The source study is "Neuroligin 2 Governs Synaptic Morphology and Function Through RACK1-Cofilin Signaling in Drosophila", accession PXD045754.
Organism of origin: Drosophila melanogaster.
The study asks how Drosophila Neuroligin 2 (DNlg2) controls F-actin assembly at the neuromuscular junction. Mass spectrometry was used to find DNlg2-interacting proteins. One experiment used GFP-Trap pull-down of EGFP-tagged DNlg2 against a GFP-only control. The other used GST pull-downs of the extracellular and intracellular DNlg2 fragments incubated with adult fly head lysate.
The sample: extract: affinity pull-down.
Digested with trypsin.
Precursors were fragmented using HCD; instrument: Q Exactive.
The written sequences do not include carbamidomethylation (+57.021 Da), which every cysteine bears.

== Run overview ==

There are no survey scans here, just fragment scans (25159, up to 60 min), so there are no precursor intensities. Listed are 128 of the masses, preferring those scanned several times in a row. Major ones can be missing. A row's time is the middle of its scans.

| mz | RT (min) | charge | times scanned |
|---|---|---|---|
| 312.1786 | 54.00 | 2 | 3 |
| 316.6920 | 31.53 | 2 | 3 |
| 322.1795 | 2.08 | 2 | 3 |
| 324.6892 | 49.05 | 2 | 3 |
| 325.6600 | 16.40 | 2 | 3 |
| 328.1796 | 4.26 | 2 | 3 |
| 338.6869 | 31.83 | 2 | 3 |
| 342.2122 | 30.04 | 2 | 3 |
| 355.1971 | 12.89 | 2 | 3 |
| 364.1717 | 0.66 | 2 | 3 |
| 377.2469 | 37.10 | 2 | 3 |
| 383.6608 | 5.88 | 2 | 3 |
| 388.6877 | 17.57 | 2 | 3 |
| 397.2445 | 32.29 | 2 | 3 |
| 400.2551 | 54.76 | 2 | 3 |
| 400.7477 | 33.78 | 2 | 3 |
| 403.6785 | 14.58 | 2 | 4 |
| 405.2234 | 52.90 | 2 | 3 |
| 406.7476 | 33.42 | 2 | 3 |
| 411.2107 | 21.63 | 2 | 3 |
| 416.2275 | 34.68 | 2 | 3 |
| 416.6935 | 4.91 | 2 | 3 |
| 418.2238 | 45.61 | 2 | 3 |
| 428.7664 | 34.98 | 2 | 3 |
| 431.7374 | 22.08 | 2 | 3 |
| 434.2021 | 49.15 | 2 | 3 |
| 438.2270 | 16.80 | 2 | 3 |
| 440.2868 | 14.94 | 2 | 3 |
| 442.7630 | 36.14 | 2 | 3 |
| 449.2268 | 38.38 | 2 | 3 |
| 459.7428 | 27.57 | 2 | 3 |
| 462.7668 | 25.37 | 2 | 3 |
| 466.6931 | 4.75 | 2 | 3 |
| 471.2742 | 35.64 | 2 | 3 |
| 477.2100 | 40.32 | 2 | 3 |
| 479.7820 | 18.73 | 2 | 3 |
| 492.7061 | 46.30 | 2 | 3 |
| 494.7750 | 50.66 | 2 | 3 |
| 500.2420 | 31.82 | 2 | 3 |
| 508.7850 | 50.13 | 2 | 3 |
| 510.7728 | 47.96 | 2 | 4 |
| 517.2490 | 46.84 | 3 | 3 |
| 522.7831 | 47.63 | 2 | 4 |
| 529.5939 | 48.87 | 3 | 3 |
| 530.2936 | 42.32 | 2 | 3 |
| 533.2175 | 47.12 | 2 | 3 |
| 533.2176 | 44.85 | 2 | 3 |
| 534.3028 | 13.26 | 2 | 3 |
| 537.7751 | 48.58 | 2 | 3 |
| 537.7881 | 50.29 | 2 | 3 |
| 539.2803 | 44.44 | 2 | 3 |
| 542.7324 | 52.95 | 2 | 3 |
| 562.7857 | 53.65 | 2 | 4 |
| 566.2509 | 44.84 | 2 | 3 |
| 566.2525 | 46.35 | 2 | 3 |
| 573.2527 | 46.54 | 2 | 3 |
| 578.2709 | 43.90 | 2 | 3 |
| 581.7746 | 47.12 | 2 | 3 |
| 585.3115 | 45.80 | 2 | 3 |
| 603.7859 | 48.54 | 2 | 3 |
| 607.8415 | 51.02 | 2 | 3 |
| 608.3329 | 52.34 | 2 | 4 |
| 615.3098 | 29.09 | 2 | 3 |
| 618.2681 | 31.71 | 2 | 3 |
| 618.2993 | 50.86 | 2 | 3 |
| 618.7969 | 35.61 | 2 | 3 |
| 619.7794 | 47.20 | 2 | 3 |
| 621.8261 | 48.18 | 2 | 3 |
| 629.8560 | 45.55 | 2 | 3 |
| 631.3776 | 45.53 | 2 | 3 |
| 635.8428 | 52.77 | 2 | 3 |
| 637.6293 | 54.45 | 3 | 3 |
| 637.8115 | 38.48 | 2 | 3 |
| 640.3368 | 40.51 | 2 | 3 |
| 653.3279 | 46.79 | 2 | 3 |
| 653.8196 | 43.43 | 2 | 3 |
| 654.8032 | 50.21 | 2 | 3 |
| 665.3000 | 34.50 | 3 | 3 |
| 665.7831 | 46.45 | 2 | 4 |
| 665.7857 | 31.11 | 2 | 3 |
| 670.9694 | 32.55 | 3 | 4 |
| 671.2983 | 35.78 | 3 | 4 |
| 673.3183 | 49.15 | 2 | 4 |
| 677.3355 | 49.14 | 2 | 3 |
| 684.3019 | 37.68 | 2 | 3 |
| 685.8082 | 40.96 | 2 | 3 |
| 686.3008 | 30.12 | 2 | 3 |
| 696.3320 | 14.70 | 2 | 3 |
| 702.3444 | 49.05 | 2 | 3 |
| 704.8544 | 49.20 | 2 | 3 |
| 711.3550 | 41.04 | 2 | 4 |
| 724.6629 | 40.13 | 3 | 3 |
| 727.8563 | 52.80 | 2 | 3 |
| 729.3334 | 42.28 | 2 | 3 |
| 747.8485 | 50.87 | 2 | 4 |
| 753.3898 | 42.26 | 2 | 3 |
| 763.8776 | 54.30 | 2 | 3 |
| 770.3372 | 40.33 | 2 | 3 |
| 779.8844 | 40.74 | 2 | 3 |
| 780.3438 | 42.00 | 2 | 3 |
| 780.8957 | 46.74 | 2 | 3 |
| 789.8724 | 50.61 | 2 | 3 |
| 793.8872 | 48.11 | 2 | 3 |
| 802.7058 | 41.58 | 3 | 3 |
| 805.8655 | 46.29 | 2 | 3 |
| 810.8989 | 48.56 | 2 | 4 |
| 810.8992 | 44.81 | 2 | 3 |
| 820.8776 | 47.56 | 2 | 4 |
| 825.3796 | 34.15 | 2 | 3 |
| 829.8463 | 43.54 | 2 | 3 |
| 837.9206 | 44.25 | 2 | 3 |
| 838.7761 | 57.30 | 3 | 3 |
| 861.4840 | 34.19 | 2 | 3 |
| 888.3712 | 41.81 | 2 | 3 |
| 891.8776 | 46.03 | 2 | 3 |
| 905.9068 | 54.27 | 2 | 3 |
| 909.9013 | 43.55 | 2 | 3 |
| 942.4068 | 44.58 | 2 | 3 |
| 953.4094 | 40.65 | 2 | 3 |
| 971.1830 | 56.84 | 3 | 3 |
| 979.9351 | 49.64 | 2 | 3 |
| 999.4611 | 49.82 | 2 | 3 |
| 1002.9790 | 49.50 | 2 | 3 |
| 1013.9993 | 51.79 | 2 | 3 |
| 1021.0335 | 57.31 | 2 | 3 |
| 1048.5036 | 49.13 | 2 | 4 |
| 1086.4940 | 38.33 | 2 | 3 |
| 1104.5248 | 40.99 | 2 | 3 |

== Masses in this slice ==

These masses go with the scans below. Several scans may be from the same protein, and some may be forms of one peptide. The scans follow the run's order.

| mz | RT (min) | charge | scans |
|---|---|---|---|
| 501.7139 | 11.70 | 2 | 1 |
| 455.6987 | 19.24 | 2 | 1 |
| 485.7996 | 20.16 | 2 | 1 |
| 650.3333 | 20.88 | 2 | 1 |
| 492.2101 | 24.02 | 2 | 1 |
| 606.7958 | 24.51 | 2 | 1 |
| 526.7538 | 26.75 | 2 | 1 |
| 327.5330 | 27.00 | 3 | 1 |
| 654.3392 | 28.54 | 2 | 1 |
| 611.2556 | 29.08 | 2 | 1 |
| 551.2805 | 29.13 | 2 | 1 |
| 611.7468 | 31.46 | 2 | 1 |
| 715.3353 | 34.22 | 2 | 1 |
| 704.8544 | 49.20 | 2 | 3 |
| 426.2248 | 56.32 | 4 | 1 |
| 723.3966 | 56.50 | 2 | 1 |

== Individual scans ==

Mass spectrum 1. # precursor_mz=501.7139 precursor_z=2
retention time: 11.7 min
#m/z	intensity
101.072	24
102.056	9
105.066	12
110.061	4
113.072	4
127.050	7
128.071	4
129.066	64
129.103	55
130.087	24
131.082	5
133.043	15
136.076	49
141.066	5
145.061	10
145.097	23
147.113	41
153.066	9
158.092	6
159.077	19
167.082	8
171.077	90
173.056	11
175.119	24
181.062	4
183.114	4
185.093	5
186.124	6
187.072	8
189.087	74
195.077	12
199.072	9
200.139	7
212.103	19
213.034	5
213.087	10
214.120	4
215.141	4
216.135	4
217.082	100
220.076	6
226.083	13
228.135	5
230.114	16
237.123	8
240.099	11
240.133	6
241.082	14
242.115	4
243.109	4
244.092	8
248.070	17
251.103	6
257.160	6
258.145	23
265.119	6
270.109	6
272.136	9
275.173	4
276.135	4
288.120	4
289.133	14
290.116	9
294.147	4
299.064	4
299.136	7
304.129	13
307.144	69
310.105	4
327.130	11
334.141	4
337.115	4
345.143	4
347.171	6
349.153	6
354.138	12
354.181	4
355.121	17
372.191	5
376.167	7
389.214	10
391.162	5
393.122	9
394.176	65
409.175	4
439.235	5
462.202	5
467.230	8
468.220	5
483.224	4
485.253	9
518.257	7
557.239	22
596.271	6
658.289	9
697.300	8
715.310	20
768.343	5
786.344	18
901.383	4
Peptide call: TDAGTYSCK (0.99)
Peaks accounted for: y1 = 147.11; y2 = 307.14; y3 = 394.18; y4 = 557.24; y5 = 658.29; y6 = 715.31; y7 = 786.34; b2 = 217.08; b3 = 288.12; b4 = 345.14; y1-H2O = 129.10; y1-NH3 = 130.09; y2-H2O = 289.13; y2-NH3 = 290.12; y3-H2O = 376.17; y6-H2O = 697.30; y6-H2O^2 = 349.15; y7-H2O = 768.34; b2-H2O = 199.07; b3-H2O = 270.11; b4-H2O = 327.13; a2 = 189.09; internal AG-CO = 101.07; internal AG = 129.07; internal GT-CO = 131.08; internal GT-H2O = 141.07; internal GT = 159.08; internal DA = 187.07; internal AGT-H2O = 212.10; internal SC-CO = 220.08; internal AGT = 230.11; internal TY-CO = 237.12; internal DAG = 244.09; internal SC = 248.07; internal YS = 251.10; internal TY = 265.12; internal GTYS = 409.18; imm C(cam) = 133.04; imm Y = 136.08

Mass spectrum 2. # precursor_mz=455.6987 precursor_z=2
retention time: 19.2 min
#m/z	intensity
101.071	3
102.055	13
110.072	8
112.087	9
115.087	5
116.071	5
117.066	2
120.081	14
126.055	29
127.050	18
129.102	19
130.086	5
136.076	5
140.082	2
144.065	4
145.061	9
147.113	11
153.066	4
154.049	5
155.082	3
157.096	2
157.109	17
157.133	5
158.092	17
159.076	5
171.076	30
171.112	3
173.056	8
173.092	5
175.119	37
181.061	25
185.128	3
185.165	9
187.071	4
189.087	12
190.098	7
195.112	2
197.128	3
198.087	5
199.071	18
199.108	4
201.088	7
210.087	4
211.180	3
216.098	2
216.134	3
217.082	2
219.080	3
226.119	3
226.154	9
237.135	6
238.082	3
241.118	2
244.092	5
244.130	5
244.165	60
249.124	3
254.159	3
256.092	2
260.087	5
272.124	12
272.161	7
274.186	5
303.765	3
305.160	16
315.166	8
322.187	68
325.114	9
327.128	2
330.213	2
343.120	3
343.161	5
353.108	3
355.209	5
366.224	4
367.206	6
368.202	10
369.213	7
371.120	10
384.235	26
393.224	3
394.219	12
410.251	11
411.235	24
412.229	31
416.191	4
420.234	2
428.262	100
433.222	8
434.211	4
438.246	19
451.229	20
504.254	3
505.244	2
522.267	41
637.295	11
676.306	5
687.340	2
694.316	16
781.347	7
Peptide call: ESGDAEFR (0.99)
Peaks accounted for: y1 = 175.12; y2 = 322.19; y3 = 451.23; y4 = 522.27; y5 = 637.30; y6 = 694.32; y7 = 781.35; b2 = 217.08; y1-H2O = 157.11; y1-NH3 = 158.09; y2-NH3 = 305.16; y3-H2O = 433.22; y4-H2O = 504.25; y4-NH3 = 505.24; y6-H2O = 676.31; b2-H2O = 199.07; b3-H2O = 256.09; b4-H2O = 371.12; a1 = 102.06; a2 = 189.09; internal GDA = 244.09; internal SGD = 260.09; imm R-NH3 = 112.09; imm F = 120.08

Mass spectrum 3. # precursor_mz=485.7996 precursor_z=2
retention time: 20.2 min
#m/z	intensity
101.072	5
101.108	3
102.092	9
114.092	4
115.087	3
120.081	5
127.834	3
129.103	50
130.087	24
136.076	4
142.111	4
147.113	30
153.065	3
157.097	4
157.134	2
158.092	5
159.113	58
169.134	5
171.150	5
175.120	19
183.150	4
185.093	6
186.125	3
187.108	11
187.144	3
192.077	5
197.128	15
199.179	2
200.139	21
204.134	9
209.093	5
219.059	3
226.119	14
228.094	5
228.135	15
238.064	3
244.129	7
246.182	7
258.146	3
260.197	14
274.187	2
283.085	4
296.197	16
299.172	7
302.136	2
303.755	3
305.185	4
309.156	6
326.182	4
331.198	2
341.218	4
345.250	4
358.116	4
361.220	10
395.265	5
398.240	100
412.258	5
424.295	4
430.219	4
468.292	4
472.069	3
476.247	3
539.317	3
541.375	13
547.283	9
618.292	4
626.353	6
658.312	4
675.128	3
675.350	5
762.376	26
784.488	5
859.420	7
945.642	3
Peptide call: SVDKPVVVK (0.98)
Peaks accounted for: y1 = 147.11; y2 = 246.18; y3 = 345.25; y5 = 541.38; y7 = 784.49; b2 = 187.11; b3 = 302.14; b6 = 626.35; y1-H2O = 129.10; y1-NH3 = 130.09; a2 = 159.11; internal PVV = 296.20; internal PVVV = 395.27; internal KPVV = 424.30; imm K = 101.11
Likely also present: LPSQADSVR, charge 2, m/z 486.76; its peaks: y1 = 175.12; y2 = 274.19; y3 = 361.22; y4 = 476.25; y5 = 547.28; y7 = 762.38

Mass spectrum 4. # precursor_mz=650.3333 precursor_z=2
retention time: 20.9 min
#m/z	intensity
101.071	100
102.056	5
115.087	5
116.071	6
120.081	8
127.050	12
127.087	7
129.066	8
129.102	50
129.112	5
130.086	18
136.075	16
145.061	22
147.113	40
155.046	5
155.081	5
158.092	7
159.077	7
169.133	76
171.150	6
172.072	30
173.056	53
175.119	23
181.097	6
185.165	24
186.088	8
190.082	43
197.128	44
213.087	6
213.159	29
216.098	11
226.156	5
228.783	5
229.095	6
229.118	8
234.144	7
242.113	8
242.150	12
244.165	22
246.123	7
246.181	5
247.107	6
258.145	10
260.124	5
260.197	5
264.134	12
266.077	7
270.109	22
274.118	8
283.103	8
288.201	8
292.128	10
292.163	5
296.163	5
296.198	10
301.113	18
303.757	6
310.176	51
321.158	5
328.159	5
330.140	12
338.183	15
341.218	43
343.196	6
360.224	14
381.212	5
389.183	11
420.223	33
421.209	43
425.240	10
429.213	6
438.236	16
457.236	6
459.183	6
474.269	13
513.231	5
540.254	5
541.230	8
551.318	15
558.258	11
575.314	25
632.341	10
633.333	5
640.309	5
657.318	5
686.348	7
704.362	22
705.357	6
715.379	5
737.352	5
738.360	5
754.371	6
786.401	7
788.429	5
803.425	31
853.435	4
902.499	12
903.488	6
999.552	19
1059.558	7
Peptide call: DGQPVVETNNVK (0.99)
Peaks accounted for: y1 = 147.11; y2 = 246.18; y3 = 360.22; y4 = 474.27; y5 = 575.31; y6 = 704.36; y7 = 803.43; y8 = 902.50; y9 = 999.55; b2 = 173.06; b3 = 301.11; y1-H2O = 129.10; y1-NH3 = 130.09; y3-NH3 = 343.20; y4-NH3 = 457.24; y6-H2O = 686.35; y7-NH3 = 786.40; b2-H2O = 155.05; b3-H2O = 283.10; a2 = 145.06; internal PVV = 296.20; internal NNV = 328.16; internal TNN = 330.14; internal PVVE = 425.24; internal ETNN = 459.18; imm Q = 101.07; imm E = 102.06

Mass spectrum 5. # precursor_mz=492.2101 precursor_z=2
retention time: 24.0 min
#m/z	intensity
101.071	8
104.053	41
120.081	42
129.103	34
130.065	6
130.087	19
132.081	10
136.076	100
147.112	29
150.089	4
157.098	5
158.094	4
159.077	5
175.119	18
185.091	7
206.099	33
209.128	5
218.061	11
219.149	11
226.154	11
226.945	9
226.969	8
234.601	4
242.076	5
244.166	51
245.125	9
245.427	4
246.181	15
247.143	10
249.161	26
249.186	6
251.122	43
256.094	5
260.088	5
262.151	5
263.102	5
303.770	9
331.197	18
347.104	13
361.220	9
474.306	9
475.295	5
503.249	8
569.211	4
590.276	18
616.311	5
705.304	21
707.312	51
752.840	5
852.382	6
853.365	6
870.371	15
Peptide call: MFDSGDSPK (0.99)
Peaks accounted for: y1 = 147.11; y2 = 244.17; y3 = 331.20; y5 = 503.25; y6 = 590.28; y7 = 705.30; y8 = 852.38; y1-H2O = 129.10; y1-NH3 = 130.09; y2-H2O = 226.15; a2 = 251.12; internal DSG-H2O = 242.08; internal DSG = 260.09; imm M = 104.05; imm F = 120.08

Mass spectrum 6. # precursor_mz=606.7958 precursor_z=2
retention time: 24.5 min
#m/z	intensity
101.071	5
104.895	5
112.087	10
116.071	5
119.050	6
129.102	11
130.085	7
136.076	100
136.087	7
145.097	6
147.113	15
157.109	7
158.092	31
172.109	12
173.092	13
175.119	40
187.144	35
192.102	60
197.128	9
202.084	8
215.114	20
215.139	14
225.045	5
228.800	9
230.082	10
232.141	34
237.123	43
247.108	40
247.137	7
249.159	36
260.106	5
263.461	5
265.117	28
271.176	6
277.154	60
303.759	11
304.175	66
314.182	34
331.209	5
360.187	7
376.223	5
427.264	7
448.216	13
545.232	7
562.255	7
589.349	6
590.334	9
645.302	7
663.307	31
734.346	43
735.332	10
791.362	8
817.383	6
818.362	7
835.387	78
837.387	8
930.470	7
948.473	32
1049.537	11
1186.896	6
Peptide call: YTITATNSEGR (0.99)
Peaks accounted for: y1 = 175.12; y2 = 232.14; y4 = 448.22; y5 = 562.26; y6 = 663.31; y7 = 734.35; y8 = 835.39; y9 = 948.47; y10 = 1049.54; b2 = 265.12; y1-H2O = 157.11; y1-NH3 = 158.09; y2-NH3 = 215.11; y5-NH3 = 545.23; y6-H2O = 645.30; y8-H2O = 817.38; y8-NH3 = 818.36; y9-H2O = 930.47; b2-H2O = 247.11; b3-H2O = 360.19; a2 = 237.12; internal TA-CO = 145.10; internal TA = 173.09; internal TI-CO = 187.14; internal TI-H2O = 197.13; internal NS = 202.08; internal TI = 215.14; imm R-NH3 = 112.09; imm Y = 136.08

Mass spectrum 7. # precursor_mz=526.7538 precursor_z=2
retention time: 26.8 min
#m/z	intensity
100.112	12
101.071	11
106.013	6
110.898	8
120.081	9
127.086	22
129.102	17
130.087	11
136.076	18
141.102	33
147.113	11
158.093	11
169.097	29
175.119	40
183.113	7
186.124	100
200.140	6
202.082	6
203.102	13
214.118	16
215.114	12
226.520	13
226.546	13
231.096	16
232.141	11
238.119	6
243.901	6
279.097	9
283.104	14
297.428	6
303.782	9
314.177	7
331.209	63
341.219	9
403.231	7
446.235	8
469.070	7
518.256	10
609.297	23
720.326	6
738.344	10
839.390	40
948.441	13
Peptide call: NVTEYDVGR (0.99)
Peaks accounted for: y1 = 175.12; y2 = 232.14; y3 = 331.21; y4 = 446.24; y5 = 609.30; y6 = 738.34; y7 = 839.39; b2 = 214.12; y1-NH3 = 158.09; y2-NH3 = 215.11; y6-H2O = 720.33; a2 = 186.12; internal TE-CO = 203.10; internal TE = 231.10; internal YD = 279.10; imm Y = 136.08

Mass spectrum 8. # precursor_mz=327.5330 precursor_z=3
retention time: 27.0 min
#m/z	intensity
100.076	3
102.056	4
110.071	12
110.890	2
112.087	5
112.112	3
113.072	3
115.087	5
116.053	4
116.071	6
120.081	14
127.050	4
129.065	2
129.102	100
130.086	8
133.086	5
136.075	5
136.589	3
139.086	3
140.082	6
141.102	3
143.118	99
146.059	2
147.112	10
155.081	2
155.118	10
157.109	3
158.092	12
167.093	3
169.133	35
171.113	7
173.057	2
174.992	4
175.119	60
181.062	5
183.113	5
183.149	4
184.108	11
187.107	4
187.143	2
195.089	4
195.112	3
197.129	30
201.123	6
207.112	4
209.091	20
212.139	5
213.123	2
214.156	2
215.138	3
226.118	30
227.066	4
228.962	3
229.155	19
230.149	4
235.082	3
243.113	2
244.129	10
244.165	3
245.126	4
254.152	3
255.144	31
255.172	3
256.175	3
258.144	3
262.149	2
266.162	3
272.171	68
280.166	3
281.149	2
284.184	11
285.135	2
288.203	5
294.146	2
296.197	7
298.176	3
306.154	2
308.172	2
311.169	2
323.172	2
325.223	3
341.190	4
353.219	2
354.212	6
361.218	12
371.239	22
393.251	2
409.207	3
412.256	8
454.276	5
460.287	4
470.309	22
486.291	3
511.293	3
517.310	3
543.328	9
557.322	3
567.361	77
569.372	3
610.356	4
Peptide call: GIDKPVVPR (0.99)
Peaks accounted for: y1 = 175.12; y2 = 272.17; y2^2 = 136.59; y3 = 371.24; y4 = 470.31; y5 = 567.36; y5^2 = 284.18; b2 = 171.11; b6 = 610.36; y1-H2O = 157.11; y1-NH3 = 158.09; y2-NH3 = 255.14; y3-NH3 = 354.21; a2 = 143.12; a3 = 258.14; internal PV-CO = 169.13; internal PV = 197.13; internal DK = 244.13; internal PVV = 296.20; internal KPV = 325.22; internal PVVP = 393.25; imm R-NH3 = 112.09

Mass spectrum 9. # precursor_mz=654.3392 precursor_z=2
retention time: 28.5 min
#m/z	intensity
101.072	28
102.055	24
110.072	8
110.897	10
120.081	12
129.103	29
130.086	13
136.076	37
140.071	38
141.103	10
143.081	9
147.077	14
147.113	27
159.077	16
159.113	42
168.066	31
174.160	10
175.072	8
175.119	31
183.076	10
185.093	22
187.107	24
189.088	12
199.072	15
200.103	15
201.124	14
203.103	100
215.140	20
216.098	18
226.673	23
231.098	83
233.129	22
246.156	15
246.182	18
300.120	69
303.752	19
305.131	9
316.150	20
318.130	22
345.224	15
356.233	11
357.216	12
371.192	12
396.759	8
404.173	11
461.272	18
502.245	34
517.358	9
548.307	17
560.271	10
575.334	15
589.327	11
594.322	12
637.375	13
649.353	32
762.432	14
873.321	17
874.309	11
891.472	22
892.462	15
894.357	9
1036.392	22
Peptide call: TESVEITSSQVK (0.99)
Peaks accounted for: y1 = 147.11; y2 = 246.18; y4 = 461.27; y5 = 548.31; y6 = 649.35; y7 = 762.43; y8 = 891.47; b2 = 231.10; b3 = 318.13; y1-H2O = 129.10; y1-NH3 = 130.09; y3-H2O = 356.23; y3-NH3 = 357.22; b3-H2O = 300.12; a2 = 203.10; internal ESV = 316.15; imm Q = 101.07; imm E = 102.06

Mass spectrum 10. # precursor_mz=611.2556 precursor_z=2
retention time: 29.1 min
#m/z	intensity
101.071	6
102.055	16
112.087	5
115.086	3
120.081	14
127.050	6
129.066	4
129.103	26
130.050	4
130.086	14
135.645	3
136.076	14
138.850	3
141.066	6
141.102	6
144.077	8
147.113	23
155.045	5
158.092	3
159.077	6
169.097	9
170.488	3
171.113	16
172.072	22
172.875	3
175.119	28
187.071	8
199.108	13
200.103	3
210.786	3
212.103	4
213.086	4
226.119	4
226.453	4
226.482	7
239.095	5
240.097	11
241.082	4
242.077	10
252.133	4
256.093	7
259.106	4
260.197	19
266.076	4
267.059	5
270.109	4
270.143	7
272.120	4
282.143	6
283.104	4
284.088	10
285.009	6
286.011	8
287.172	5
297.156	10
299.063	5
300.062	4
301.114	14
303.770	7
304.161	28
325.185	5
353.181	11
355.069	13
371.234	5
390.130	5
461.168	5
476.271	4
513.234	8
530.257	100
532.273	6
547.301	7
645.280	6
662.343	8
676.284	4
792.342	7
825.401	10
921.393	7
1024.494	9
Peptide call: NGEEFDPEER (0.99)
Peaks accounted for: y1 = 175.12; y2 = 304.16; y4 = 530.26; y5 = 645.28; y7 = 921.39; b2 = 172.07; b3 = 301.11; y1-NH3 = 158.09; y4-NH3 = 513.23; b2-NH3 = 155.05; b3-H2O = 283.10; b3-NH3 = 284.09; a2 = 144.08; imm E = 102.06; imm R-NH3 = 112.09; imm F = 120.08

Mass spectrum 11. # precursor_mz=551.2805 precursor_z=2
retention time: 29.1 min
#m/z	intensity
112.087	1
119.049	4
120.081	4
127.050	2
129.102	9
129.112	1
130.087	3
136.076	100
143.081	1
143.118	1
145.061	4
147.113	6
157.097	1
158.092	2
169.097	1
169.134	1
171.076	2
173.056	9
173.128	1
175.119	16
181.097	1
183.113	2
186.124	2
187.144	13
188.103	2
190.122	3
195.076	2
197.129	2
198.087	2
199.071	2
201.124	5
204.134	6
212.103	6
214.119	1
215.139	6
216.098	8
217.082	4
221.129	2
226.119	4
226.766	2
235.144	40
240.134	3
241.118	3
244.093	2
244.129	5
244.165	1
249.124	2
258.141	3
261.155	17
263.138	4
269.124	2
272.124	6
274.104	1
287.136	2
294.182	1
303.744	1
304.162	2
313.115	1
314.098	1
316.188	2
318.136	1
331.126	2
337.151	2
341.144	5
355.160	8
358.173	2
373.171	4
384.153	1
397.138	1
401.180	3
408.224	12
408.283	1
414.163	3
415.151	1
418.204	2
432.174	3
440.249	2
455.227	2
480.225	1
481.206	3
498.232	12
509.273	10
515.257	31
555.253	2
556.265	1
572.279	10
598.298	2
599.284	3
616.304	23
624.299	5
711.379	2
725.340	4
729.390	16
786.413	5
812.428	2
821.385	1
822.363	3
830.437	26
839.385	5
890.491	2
Peptide call: DGVTLTPNER (0.99)
Peaks accounted for: y1 = 175.12; y2 = 304.16; y3 = 418.20; y4 = 515.26; y5 = 616.30; y6 = 729.39; y7 = 830.44; b2 = 173.06; b3 = 272.12; b4 = 373.17; y1-NH3 = 158.09; y2-NH3 = 287.14; y3-NH3 = 401.18; y4-NH3 = 498.23; y5-H2O = 598.30; y5-NH3 = 599.28; y6-H2O = 711.38; y7-H2O = 812.43; b4-H2O = 355.16; a2 = 145.06; a3 = 244.13; internal TLT = 316.19; internal PNE = 341.14; imm R-NH3 = 112.09; imm R = 129.11

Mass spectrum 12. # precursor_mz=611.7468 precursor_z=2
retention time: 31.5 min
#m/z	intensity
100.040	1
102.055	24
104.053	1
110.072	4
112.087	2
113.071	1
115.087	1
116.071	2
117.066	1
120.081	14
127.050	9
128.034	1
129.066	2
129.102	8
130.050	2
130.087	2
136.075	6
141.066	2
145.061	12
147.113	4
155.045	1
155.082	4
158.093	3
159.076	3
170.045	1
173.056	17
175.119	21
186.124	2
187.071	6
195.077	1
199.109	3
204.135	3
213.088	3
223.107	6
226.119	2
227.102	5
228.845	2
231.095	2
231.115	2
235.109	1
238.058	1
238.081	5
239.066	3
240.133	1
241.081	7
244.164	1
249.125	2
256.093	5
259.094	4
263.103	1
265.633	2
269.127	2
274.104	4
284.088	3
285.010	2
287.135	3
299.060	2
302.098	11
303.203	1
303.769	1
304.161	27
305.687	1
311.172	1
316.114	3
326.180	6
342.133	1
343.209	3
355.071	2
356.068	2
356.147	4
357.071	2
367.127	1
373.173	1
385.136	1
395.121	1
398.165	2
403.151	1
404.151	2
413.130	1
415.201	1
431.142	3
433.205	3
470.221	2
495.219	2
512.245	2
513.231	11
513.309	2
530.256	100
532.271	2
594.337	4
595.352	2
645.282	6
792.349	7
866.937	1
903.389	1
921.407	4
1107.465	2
Compared with scan 10, the neutral mass is about 0.98 Da heavier. The peaks in common include scan 10's y1, y2, y4 and y5. Shifted by that mass: scan 10's b2 to 173.06, b3 to 302.10.
Peptide call: N(+0.98)GEEFDPEER (0.99)
Peaks accounted for: y1 = 175.12; y2 = 304.16; y3 = 433.21; y4 = 530.26; y5 = 645.28; y6 = 792.35; y9 = 1107.47; b2 = 173.06; b3 = 302.10; b4 = 431.14; y1-NH3 = 158.09; y2-NH3 = 287.14; y4-H2O = 512.25; y4-NH3 = 513.23; y7-H2O = 903.39; b2-H2O = 155.05; b3-H2O = 284.09; b4-H2O = 413.13; a2 = 145.06; a3 = 274.10; internal GE-CO = 159.08; internal GE = 187.07; internal PE-CO = 199.11; internal DP = 213.09; internal PE = 227.10; internal FD-CO = 235.11; internal EE-H2O = 241.08; internal EE = 259.09; internal FD = 263.10; internal GEE = 316.11; internal PEE = 356.15; imm E = 102.06; imm R-NH3 = 112.09; imm F = 120.08

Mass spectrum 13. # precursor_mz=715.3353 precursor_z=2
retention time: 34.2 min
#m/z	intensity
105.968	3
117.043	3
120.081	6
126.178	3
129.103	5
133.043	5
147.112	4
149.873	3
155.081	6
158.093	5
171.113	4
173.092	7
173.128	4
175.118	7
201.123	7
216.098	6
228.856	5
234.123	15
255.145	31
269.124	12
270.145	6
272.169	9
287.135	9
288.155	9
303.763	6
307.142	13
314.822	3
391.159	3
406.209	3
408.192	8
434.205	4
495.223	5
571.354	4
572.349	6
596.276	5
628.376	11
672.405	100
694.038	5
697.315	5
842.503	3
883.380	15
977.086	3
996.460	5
Peptide call: ATNFIGETTSTCK (0.99)
Peaks accounted for: y1 = 147.11; y2 = 307.14; y3 = 408.19; y4 = 495.22; y5 = 596.28; y6 = 697.32; y8 = 883.38; y9 = 996.46; b2 = 173.09; b3 = 287.14; b4 = 434.21; y1-H2O = 129.10; y3-NH3 = 391.16; b2-H2O = 155.08; b3-H2O = 269.12; a4 = 406.21; imm F = 120.08; imm C(cam) = 133.04

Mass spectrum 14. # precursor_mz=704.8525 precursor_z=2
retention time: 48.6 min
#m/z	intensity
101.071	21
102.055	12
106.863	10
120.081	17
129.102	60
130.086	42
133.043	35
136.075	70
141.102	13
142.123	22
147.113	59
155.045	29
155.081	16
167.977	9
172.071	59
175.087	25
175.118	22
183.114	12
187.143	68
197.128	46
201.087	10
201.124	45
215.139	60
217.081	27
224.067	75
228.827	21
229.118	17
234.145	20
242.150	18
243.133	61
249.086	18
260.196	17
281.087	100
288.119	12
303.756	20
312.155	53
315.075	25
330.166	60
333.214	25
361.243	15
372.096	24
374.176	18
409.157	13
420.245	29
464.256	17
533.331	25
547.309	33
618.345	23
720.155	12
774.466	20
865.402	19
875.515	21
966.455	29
Peptide call: ITDITCSAGETIK (0.99)
Peaks accounted for: y1 = 147.11; y2 = 260.20; y3 = 361.24; y5 = 547.31; y6 = 618.35; y8 = 865.40; y9 = 966.46; b2 = 215.14; b3 = 330.17; y1-H2O = 129.10; y1-NH3 = 130.09; b2-H2O = 197.13; b3-H2O = 312.16; a2 = 187.14; internal GET = 288.12; imm E = 102.06; imm C(cam) = 133.04

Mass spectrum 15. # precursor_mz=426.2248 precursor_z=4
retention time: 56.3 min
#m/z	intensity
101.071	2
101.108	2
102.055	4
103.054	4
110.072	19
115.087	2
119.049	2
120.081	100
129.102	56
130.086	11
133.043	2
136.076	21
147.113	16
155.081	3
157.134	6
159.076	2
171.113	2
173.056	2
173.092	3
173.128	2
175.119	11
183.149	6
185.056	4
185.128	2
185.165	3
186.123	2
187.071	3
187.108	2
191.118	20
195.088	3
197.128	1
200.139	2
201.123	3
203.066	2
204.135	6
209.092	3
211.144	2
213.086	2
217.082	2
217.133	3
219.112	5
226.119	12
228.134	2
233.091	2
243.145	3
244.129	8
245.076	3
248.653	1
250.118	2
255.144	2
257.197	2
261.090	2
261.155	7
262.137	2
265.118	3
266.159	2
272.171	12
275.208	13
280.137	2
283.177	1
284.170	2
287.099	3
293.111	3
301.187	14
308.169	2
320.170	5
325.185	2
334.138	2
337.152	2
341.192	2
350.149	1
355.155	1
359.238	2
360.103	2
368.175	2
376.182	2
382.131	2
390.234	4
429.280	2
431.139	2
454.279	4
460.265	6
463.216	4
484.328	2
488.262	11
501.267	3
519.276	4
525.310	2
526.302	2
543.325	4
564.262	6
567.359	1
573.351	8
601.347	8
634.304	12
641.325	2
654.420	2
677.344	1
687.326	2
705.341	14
Peptide call: DDKPINYEAINKPGK (0.90)
Peaks accounted for: y1 = 147.11; y2 = 204.14; y3 = 301.19; y4 = 429.28; y5 = 543.33; y1-H2O = 129.10; y1-NH3 = 130.09; y2-H2O = 186.12; y2-NH3 = 187.11; y3-H2O = 283.18; y5-NH3 = 526.30; a2 = 203.07; imm K = 101.11; imm E = 102.06; imm Y = 136.08

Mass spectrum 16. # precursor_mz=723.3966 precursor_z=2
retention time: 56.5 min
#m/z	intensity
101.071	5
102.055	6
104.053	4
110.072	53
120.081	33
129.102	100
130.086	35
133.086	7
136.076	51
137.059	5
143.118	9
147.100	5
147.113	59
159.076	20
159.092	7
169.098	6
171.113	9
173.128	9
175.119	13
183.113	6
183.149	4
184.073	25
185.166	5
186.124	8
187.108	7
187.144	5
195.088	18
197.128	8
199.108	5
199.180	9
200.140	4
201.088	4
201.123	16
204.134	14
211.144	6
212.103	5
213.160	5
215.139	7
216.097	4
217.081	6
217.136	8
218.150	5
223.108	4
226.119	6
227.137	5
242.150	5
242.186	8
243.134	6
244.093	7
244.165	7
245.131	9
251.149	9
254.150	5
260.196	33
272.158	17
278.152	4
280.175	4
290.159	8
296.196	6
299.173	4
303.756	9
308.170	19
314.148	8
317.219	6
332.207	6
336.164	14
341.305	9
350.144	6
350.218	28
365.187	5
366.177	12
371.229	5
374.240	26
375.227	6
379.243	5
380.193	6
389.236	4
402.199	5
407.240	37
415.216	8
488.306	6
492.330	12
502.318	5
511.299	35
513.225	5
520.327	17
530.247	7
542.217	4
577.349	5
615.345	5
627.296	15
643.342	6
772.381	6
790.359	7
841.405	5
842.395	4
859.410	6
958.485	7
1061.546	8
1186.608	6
Peptide call: KGTDQIESVLDIK (0.99)
Peaks accounted for: y1 = 147.11; y2 = 260.20; y3 = 375.23; y4 = 488.31; b2 = 186.12; b4 = 402.20; b5 = 530.25; b6 = 643.34; b7 = 772.38; b8 = 859.41; b9 = 958.49; b11 = 1186.61; y1-H2O = 129.10; y1-NH3 = 130.09; y2-H2O = 242.19; b2-NH3 = 169.10; b5-NH3 = 513.23; b8-H2O = 841.41; b8-NH3 = 842.40; a6 = 615.35; imm Q = 101.07; imm E = 102.06

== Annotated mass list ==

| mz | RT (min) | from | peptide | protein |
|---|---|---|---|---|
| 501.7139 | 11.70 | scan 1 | TDAGTYSCK | Obsc |
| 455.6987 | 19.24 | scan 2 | ESGDAEFR | Obsc |
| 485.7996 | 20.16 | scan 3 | SVDKPVVVK | Obsc |
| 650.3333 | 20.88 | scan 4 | DGQPVVETNNVK | Obsc |
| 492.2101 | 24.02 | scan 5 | MFDSGDSPK | Obsc |
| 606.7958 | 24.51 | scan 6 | YTITATNSEGR | Obsc |
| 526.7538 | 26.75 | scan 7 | NVTEYDVGR | Obsc |
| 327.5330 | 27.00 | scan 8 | GIDKPVVPR | Obsc |
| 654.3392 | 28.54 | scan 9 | TESVEITSSQVK | Obsc |
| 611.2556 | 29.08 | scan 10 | NGEEFDPEER | Obsc |
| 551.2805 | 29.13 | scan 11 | DGVTLTPNER | Obsc |
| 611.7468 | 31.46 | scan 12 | N(+0.98)GEEFDPEER | Obsc |
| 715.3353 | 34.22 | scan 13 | ATNFIGETTSTCK | Obsc |
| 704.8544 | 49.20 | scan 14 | ITDITCSAGETIK | Obsc |
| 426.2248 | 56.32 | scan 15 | DDKPINYEAINKPGK | Obsc |
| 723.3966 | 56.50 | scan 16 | KGTDQIESVLDIK | Obsc |

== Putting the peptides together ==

- Scans 1, 2, 3, 4, 5, 6, 7, 8, 9, 10, 11, 12, 13, 14, 15 and 16: 15 peptides of Protein Obscurin (Obsc, A8DYP0). These scans cover residues 49-57, 79-86, 115-123, 477-488, 1013-1021, 1192-1200, 1244-1253, 1412-1424, 1771-1783, 1952-1963, 2089-2099, 2149-2163, 2174-2186, 2555-2564 and 2779-2787 of its 4218 residues.